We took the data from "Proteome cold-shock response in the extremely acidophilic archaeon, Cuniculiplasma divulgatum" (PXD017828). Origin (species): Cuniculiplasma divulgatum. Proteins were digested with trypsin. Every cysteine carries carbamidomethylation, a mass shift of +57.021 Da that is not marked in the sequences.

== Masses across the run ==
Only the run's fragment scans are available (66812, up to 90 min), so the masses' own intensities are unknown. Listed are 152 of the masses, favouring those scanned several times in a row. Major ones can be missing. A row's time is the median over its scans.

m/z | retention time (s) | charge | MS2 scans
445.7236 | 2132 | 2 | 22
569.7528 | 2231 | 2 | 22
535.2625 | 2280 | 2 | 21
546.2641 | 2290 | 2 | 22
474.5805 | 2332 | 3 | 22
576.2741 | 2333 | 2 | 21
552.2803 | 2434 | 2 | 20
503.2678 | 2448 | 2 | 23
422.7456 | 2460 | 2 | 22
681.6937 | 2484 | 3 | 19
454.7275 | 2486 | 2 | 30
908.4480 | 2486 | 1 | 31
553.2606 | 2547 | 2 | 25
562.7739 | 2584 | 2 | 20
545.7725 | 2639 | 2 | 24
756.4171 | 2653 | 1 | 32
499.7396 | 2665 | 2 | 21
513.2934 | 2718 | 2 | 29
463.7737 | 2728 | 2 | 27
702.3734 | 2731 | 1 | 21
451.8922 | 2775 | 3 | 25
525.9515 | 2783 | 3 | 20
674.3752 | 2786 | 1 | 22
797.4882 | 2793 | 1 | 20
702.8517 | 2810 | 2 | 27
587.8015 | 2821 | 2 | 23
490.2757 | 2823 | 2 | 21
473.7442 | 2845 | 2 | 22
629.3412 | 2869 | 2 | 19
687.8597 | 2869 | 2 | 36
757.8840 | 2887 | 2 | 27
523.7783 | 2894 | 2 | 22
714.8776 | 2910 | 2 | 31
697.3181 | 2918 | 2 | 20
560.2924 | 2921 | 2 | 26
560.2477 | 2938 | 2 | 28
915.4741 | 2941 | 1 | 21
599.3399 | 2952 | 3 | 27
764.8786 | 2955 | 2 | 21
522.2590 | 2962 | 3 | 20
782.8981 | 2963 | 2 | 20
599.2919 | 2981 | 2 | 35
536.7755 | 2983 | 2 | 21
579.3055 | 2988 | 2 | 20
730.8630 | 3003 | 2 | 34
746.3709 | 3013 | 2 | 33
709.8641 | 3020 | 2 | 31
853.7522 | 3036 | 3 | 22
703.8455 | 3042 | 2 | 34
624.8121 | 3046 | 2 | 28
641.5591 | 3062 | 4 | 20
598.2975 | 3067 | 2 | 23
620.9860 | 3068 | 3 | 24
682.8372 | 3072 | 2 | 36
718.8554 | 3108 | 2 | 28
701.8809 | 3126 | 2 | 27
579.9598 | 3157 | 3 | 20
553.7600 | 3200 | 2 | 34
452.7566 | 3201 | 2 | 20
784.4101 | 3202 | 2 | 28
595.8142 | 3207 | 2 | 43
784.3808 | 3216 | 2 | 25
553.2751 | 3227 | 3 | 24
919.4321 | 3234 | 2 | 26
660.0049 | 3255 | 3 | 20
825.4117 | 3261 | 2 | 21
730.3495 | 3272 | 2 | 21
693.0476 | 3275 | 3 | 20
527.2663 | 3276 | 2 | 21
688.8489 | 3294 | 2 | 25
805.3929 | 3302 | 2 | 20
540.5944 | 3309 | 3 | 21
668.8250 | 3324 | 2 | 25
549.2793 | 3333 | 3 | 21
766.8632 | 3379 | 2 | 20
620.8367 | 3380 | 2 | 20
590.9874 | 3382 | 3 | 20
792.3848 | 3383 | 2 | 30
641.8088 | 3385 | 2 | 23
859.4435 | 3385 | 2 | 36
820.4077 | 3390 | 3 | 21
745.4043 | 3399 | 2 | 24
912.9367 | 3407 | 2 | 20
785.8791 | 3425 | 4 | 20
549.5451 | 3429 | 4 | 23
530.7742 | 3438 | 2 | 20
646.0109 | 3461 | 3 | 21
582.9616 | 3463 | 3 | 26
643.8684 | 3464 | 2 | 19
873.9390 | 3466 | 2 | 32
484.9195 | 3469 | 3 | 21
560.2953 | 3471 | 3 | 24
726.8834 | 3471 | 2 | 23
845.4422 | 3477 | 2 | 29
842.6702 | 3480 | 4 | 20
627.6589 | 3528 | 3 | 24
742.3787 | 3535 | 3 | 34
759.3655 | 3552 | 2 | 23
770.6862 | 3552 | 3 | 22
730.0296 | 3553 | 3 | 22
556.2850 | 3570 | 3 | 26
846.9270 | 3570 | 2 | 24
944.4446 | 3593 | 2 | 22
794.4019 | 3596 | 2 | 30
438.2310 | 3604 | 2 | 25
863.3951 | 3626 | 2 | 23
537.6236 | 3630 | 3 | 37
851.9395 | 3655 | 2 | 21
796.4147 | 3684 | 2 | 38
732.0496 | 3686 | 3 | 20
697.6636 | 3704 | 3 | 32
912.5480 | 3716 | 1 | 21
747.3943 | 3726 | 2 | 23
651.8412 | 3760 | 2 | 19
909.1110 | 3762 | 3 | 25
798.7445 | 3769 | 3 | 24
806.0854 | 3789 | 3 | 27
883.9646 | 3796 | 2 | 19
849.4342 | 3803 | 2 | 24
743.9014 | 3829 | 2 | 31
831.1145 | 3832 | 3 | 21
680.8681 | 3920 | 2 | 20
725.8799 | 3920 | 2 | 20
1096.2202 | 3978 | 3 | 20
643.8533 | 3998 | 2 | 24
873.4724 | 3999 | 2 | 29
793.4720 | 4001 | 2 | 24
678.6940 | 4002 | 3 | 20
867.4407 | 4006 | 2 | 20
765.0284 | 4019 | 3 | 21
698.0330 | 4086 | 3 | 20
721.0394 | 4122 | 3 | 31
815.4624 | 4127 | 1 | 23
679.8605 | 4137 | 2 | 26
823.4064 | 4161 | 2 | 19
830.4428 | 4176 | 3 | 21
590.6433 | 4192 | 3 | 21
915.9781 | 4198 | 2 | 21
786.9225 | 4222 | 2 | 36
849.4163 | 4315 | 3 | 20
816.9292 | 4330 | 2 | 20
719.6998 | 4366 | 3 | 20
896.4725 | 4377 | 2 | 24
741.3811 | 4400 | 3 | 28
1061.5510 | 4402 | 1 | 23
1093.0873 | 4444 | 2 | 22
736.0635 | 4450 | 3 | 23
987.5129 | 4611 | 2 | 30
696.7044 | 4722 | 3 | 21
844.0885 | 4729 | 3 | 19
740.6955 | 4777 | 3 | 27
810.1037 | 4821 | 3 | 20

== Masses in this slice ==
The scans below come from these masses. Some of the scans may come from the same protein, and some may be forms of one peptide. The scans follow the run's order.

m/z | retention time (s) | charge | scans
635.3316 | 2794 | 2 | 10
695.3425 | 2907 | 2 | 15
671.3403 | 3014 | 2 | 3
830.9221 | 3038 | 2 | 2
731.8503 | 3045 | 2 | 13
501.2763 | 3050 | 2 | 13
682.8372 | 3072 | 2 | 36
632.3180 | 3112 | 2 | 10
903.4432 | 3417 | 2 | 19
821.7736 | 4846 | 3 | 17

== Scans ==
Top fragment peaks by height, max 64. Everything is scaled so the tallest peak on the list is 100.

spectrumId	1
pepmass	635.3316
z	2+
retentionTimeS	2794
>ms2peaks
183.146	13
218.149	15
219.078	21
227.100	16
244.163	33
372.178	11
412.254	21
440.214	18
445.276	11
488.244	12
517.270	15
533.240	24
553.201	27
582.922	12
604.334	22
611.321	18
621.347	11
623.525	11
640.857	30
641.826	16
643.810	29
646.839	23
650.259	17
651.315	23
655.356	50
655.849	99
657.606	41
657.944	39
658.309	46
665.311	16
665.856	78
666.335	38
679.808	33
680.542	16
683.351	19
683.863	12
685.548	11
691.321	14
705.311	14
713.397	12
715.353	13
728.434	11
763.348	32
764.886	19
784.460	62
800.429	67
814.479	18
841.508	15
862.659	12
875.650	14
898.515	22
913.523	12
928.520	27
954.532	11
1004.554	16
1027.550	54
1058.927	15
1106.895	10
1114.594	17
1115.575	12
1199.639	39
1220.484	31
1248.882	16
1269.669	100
Ion assignments: 1269.669 -> parent; 784.460 -> y_7; 1027.550 -> y_9; 898.515 -> y_8; 218.149 -> y_2; 372.178 -> b_3; 445.276 -> y_4
Candidate: ELENPEIINAK
P(correct): 0.90
Source protein: Signal recognition particle 54 kDa protein (srp54, A0A1N5SUV2)

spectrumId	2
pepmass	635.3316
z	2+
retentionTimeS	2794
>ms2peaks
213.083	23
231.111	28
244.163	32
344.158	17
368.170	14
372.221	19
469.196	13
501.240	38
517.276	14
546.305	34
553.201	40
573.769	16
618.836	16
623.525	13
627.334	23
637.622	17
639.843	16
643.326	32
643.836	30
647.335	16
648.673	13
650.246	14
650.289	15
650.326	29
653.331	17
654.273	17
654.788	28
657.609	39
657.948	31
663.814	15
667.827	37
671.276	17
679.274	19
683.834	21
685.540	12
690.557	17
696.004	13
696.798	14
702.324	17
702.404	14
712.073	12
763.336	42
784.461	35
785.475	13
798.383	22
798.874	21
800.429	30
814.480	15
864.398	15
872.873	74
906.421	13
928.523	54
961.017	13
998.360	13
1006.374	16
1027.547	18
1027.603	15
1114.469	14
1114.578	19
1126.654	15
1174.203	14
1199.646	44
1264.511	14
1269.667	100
Ion assignments: 1269.667 -> parent; 784.461 -> y_7; 1027.547 -> y_9; 469.196 -> b_4-NH3
Candidate: ELENPEIINAK
P(correct): 0.60
Source protein: Signal recognition particle 54 kDa protein (srp54, A0A1N5SUV2), if the peptide is right

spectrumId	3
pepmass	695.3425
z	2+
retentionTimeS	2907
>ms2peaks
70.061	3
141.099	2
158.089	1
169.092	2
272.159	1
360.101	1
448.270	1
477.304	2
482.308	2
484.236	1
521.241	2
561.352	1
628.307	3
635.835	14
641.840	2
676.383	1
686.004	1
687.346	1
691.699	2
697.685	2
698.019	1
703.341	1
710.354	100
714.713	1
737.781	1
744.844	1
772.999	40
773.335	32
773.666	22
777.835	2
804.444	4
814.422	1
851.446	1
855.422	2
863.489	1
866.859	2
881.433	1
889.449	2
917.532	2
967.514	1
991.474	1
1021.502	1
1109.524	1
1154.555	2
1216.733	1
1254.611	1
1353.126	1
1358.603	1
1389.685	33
Ion assignments: 1389.685 -> parent; 804.444 -> y_7; 917.532 -> y_8; 676.383 -> y_6; 448.270 -> y_4; 561.352 -> y_5
Candidate: ENDNIQDISTLK
P(correct): 0.90
Source protein: Replication factor A large subunit (CPM_0413, A0A1N5T3C7)

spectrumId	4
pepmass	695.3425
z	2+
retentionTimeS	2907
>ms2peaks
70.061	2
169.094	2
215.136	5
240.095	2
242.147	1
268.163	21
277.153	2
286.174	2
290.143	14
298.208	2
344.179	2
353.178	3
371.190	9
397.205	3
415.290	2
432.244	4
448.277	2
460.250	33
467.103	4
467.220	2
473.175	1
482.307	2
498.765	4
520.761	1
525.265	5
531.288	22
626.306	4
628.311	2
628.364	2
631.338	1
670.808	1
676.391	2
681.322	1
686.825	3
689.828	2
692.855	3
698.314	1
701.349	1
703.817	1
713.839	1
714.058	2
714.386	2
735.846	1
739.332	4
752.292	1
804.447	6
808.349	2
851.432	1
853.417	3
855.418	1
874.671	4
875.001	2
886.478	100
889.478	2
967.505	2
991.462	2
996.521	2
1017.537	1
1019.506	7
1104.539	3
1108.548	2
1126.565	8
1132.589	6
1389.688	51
Same precursor as scan 3 and at about the same time. The peaks in common include scan 3's y_4, y_6 and y_7.
Ion assignments: 1389.688 -> parent; 804.447 -> y_7; 686.825 -> parent-NH3²⁺; 448.277 -> y_4; 676.391 -> y_6
Candidate: ENDNIQDISTLK
P(correct): 0.90
Source protein: Replication factor A large subunit (CPM_0413, A0A1N5T3C7)

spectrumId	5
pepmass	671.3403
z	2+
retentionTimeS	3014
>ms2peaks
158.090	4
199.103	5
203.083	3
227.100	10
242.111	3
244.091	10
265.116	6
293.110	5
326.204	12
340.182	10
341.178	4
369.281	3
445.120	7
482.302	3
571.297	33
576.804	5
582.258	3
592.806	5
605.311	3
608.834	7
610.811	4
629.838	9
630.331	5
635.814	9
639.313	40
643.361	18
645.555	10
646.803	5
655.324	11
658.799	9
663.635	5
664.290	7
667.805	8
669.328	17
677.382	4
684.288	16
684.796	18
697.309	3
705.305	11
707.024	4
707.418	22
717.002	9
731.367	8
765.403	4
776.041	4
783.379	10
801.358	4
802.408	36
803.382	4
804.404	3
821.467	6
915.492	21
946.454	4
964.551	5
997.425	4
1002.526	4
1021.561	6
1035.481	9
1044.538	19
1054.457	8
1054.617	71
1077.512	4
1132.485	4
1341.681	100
Ion assignments: 707.418 -> y_6; 326.204 -> y_3; 265.116 -> a_2; 821.467 -> y_7; 293.110 -> b_2; 482.302 -> y_4
Candidate: EYLDNPQRPPL
P(correct): 0.45
Source protein: Replication factor A large subunit (CPM_0413, A0A1N5T3C7), if the peptide is right

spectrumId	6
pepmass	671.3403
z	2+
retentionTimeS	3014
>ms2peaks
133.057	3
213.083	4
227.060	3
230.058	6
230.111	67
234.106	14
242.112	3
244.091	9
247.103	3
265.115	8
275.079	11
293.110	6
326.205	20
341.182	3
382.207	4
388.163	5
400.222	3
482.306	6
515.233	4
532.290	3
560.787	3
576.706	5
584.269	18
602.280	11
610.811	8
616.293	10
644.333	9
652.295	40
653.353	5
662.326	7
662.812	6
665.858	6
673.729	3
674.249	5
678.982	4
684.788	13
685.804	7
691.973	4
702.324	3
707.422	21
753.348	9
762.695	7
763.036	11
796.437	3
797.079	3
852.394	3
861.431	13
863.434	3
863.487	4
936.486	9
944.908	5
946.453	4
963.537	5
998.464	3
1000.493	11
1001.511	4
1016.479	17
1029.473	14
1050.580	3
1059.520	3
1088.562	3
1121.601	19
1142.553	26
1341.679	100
Ion assignments: 1341.679 -> parent; 707.422 -> y_6; 326.205 -> y_3; 1016.479 -> b_8; 936.486 -> y_8; 265.115 -> a_2; 662.326 -> parent-H2O²⁺; 293.110 -> b_2; 482.306 -> y_4; 998.464 -> b_8-H2O
Candidate: EYLDNPQRPPL
P(correct): 0.65
Source protein: Replication factor A large subunit (CPM_0413, A0A1N5T3C7), if the peptide is right

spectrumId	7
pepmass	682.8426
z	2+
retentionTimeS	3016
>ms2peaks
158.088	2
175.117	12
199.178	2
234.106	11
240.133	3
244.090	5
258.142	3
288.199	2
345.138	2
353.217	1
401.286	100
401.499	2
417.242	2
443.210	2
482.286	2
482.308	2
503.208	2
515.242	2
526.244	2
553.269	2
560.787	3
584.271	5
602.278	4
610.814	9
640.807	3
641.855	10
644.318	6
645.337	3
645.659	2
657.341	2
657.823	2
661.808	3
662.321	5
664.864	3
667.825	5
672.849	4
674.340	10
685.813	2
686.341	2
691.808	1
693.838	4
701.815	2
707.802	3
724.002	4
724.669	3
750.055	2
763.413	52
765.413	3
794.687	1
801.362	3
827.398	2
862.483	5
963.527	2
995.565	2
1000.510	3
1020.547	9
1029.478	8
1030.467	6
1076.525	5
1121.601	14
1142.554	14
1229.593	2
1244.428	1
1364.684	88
Ion assignments: 1364.684 -> parent; 763.413 -> y_7; 1121.601 -> y_11; 175.117 -> y_1; 674.340 -> parent-NH3²⁺; 1020.547 -> y_10; 244.090 -> b_2; 584.271 -> b_6-H2O; 862.483 -> y_8; 602.278 -> b_6; 258.142 -> internal GTV; 240.133 -> internal GTV-H2O; 345.138 -> b_3; 503.208 -> b_5; 963.527 -> y_9; 553.269 -> y_5
Candidate: DQTGTVPISSFGR
P(correct): 0.99
Source protein: Replication factor A large subunit (CPM_0413, A0A1N5T3C7)

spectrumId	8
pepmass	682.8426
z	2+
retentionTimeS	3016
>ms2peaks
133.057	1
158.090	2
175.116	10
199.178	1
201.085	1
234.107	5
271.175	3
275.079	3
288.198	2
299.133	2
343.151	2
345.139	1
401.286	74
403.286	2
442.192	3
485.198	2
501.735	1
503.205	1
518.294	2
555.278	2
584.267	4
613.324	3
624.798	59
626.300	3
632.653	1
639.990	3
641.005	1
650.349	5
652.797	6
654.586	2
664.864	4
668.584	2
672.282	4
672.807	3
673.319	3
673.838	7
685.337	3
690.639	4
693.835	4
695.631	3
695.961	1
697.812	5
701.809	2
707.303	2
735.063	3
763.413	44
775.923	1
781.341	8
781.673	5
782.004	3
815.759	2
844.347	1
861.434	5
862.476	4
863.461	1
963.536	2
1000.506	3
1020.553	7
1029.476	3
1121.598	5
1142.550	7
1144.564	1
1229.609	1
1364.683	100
Same precursor as scan 7 and at about the same time. The peaks in common include scan 7's b_3, b_5, y_1, y_7, y_8, y_9, y_10 and y_11.
Ion assignments: 1364.683 -> parent; 763.413 -> y_7; 175.116 -> y_1; 1020.553 -> y_10; 673.838 -> parent-H2O²⁺; 1121.598 -> y_11; 862.476 -> y_8; 584.267 -> b_6-H2O; 158.090 -> y_1-NH3; 485.198 -> b_5-H2O; 963.536 -> y_9; 345.139 -> b_3; 503.205 -> b_5
Candidate: DQTGTVPISSFGR
P(correct): 0.99
Source protein: Replication factor A large subunit (CPM_0413, A0A1N5T3C7)

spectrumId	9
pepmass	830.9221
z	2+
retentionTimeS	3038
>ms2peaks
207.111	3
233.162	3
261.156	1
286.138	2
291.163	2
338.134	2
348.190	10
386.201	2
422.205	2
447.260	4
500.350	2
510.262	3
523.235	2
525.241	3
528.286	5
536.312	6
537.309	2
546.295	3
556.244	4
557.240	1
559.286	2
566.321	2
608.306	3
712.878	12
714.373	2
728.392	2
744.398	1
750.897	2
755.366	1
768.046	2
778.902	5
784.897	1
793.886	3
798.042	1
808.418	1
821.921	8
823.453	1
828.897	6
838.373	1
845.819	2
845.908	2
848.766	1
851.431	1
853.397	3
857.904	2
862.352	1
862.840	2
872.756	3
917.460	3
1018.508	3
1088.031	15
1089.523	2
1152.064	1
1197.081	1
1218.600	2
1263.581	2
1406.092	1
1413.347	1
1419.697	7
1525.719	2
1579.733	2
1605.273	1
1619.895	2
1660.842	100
Ion assignments: 1660.842 -> parent; 821.921 -> parent-H2O²⁺; 1419.697 -> y_15; 917.460 -> y_9; 1018.508 -> y_10; 422.205 -> y_8-NH3²⁺; 728.392 -> y_7-NH3; 744.398 -> b_8
Candidate: QIGGSSLTGDEAVEIGK
P(correct): 0.90
Source protein: 7-cyano-7-deazaguanine synthase (queC, A0A1N5T256)

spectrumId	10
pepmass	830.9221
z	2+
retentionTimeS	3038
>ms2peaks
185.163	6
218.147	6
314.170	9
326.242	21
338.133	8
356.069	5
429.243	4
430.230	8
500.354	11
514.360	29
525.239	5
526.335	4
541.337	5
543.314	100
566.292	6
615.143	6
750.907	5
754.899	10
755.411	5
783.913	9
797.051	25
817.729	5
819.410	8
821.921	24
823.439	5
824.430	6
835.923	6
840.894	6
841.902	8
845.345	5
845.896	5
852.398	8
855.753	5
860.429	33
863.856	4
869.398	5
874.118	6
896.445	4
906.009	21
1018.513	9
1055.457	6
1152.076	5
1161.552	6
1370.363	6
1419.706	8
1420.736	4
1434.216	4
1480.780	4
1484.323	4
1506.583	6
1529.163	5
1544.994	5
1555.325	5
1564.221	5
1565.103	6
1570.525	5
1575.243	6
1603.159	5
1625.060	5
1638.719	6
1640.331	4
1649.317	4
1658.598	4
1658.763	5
Ion assignments: 860.429 -> y_8; 821.921 -> parent-H2O²⁺; 1018.513 -> y_10; 1419.706 -> y_15; 566.292 -> y_11²⁺
Candidate: QIGGSSLTGDEAVEIGK
P(correct): 0.90
Source protein: 7-cyano-7-deazaguanine synthase (queC, A0A1N5T256)

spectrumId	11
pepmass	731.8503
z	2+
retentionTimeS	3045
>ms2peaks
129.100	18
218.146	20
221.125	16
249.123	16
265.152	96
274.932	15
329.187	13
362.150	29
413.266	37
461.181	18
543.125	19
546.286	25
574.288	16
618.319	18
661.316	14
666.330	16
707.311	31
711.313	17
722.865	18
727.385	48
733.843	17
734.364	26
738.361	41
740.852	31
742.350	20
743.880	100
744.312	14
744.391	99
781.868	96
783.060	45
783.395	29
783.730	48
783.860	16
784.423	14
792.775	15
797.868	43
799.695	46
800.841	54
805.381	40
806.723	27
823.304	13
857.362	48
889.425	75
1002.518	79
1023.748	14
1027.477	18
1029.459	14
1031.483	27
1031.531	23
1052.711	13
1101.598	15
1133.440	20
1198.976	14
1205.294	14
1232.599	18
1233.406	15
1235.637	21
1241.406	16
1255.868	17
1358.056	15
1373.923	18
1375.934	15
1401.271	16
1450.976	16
Ion assignments: 1002.518 -> y_9; 889.425 -> y_8; 546.286 -> y_5; 461.181 -> b_5; 661.316 -> y_6
Candidate: GASNMLDLDAAQEK
P(correct): 0.90
Source protein: Signal recognition particle 54 kDa protein (srp54, A0A1N5SUV2)

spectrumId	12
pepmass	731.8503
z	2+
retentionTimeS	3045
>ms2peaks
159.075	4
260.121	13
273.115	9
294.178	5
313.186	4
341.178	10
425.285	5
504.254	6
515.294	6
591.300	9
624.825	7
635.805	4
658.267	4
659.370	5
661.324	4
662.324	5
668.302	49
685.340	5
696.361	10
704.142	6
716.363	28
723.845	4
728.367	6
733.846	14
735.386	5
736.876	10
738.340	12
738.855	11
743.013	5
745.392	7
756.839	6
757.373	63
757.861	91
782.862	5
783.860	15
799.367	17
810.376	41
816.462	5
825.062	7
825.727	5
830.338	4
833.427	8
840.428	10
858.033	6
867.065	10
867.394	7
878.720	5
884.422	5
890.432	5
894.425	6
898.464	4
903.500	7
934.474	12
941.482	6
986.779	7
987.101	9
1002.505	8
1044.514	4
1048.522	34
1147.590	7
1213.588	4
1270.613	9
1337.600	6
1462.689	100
Ion assignments: 1462.689 -> parent; 757.373 -> y_7-NH3; 1002.505 -> y_9; 661.324 -> y_6
Candidate: GASNMLDLDAAQEK
P(correct): 0.60
Source protein: Signal recognition particle 54 kDa protein (srp54, A0A1N5SUV2), if the peptide is right

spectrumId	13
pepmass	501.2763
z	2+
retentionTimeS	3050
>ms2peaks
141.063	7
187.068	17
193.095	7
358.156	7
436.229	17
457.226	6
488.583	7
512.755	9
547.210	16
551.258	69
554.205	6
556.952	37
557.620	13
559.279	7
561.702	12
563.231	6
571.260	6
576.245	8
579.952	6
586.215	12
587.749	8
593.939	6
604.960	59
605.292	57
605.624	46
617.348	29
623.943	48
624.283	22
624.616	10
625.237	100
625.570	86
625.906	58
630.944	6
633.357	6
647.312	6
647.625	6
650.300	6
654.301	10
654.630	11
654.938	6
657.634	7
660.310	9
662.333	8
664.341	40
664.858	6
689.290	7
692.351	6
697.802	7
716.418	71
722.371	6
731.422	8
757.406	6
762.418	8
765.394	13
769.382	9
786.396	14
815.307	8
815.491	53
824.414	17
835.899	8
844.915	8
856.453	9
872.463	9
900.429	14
Ion assignments: 716.418 -> y_6; 815.491 -> y_7; 617.348 -> y_5; 187.068 -> b_2
Candidate: GEVVDIEIK
P(correct): 0.90
Source protein: Replication factor A large subunit (CPM_0413, A0A1N5T3C7)

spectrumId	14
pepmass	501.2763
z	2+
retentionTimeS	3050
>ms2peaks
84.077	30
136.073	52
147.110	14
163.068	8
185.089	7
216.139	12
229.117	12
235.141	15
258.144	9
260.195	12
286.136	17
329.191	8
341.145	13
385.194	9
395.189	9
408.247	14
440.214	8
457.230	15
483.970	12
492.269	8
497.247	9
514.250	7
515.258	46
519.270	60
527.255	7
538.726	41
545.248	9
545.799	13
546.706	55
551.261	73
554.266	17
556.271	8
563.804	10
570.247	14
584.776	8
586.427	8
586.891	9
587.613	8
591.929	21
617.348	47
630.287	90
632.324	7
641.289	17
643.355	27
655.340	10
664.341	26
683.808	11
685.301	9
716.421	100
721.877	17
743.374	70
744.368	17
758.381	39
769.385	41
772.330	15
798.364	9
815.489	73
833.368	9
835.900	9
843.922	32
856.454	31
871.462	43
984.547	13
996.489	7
The same precursor as scan 13 and at about the same time. Recurring here: scan 13's y_5, y_6 and y_7.
Ion assignments: 716.421 -> y_6; 815.489 -> y_7; 617.348 -> y_5; 286.136 -> b_3; 408.247 -> y_7²⁺; 147.110 -> y_1; 260.195 -> y_2; 258.144 -> a_3; 492.269 -> parent-H2O²⁺
Candidate: GEVVDIEIK
P(correct): 0.95
Source protein: Replication factor A large subunit (CPM_0413, A0A1N5T3C7)

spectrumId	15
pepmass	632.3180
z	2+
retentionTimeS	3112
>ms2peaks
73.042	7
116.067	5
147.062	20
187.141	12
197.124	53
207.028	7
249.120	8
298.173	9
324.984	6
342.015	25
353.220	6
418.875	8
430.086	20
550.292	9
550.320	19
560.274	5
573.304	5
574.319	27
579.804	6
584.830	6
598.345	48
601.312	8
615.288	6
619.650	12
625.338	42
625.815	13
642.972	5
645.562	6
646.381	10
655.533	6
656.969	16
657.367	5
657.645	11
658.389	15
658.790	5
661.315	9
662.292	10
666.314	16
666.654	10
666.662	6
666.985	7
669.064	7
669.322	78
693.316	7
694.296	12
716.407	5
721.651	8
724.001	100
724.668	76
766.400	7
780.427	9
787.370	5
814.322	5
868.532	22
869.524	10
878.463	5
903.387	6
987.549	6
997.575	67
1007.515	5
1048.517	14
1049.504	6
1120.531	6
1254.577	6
Ion assignments: no ion series assigned
Candidate: no peptide assigned

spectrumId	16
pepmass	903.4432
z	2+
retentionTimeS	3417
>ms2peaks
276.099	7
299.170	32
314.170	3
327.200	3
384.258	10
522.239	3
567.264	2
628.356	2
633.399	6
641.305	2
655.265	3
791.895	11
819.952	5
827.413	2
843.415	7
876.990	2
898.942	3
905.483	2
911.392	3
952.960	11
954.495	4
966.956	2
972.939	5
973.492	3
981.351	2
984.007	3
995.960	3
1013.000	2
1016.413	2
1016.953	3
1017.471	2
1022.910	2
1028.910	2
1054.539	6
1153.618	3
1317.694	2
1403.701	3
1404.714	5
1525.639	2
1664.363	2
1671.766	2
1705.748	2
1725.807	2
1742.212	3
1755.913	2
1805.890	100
Ion assignments: 1805.890 -> parent; 1054.539 -> y_9; 1404.714 -> y_12 13C; 1153.618 -> y_10; 1403.701 -> y_12
Candidate: SSEVSYVTNTDISYLK
P(correct): 0.60
Source protein: Replication factor A large subunit (CPM_0413, A0A1N5T3C7), if the peptide is right

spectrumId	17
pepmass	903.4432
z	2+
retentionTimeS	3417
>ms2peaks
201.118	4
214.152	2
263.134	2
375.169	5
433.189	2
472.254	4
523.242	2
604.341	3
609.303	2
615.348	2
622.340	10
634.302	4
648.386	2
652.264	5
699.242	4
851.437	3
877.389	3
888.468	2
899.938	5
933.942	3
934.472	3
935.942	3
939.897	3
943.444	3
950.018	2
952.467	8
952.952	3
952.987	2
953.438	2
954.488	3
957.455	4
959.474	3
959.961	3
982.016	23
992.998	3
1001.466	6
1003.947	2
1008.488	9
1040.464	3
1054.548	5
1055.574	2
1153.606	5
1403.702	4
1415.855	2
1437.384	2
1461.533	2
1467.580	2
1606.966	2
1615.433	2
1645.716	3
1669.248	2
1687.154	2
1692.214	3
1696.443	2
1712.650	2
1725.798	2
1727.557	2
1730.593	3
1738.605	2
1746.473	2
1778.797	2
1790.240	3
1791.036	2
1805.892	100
Ion assignments: 1805.892 -> parent; 1054.548 -> y_9; 1153.606 -> y_10; 1403.702 -> y_12
Candidate: SSEVSYVTNTDISYLK
P(correct): 0.60
Source protein: Replication factor A large subunit (CPM_0413, A0A1N5T3C7), if the peptide is right

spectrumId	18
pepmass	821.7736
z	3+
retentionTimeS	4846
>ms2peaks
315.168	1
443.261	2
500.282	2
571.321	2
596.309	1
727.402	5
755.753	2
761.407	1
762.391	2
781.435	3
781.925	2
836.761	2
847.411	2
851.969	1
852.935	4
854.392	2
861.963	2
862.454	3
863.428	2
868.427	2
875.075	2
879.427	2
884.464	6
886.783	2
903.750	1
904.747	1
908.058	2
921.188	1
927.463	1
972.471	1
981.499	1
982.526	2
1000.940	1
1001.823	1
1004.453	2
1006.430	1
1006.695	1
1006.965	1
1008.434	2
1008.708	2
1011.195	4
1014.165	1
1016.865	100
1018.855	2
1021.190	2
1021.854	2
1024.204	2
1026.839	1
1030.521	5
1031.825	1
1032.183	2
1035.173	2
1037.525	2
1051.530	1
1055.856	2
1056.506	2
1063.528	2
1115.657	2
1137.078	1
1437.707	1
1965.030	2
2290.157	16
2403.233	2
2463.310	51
Ion assignments: 2463.310 -> parent; 884.464 -> y_9; 868.427 -> b_8; 500.282 -> y_5; 443.261 -> y_4; 571.321 -> y_6; 315.168 -> b_3
Candidate: TVNPDEVLLVIDATVGQQAGPQAK
P(correct): 0.90
Source protein: Signal recognition particle 54 kDa protein (srp54, A0A1N5SUV2)

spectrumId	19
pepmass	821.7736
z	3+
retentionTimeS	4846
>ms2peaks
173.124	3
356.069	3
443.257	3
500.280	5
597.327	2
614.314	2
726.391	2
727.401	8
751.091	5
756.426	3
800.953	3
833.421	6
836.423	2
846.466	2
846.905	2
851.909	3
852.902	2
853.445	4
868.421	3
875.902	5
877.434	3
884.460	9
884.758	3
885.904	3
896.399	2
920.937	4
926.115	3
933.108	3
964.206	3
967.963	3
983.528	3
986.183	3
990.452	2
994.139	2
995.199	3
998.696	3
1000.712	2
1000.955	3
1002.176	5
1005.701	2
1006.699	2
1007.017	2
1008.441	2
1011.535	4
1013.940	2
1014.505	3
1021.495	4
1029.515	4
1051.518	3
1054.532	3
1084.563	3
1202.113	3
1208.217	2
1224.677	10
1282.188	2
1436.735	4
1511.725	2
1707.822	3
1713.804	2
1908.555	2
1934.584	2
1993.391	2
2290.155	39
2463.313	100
Same precursor as scan 18 and at about the same time. Recurring here: scan 18's y_4, y_5 and y_9.
Ion assignments: 2463.313 -> parent; 884.460 -> y_9; 500.280 -> y_5; 983.528 -> y_10; 1084.563 -> y_11; 443.257 -> y_4; 846.466 -> y_17-NH3²⁺
Candidate: TVNPDEVLLVIDATVGQQAGPQAK
P(correct): 0.60
Source protein: Signal recognition particle 54 kDa protein (srp54, A0A1N5SUV2), if the peptide is right

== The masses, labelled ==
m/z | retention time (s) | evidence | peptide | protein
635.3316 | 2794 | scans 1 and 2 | ELENPEIINAK | srp54
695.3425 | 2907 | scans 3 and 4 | ENDNIQDISTLK | Replication factor A large subunit (A0A1N5T3C7)
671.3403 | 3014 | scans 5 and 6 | EYLDNPQRPPL (uncertain) | Replication factor A large subunit (A0A1N5T3C7), if the peptide is right
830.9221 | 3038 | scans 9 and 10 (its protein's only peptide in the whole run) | QIGGSSLTGDEAVEIGK | queC (rests on one peptide)
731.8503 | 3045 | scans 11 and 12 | GASNMLDLDAAQEK | srp54
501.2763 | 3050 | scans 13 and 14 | GEVVDIEIK | Replication factor A large subunit (A0A1N5T3C7)
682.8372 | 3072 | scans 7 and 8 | DQTGTVPISSFGR | Replication factor A large subunit (A0A1N5T3C7)
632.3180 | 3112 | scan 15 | unknown | -
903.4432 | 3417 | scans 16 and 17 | SSEVSYVTNTDISYLK (uncertain) | Replication factor A large subunit (A0A1N5T3C7), if the peptide is right
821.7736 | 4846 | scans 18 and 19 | TVNPDEVLLVIDATVGQQAGPQAK | srp54

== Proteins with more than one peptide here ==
- Scans 1, 11 and 18: 3 peptides of Signal recognition particle 54 kDa protein (srp54, A0A1N5SUV2). These scans cover residues 205-228, 356-369 and 384-394 of its 453 residues. Scans 2, 12 and 19 may belong here too.
- Scans 3, 4, 7, 8, 13 and 14: 3 peptides of Replication factor A large subunit (CPM_0413, A0A1N5T3C7). These scans cover residues 14-22, 153-165 and 206-217 of its 364 residues. Scans 5, 6, 16 and 17 may belong here too.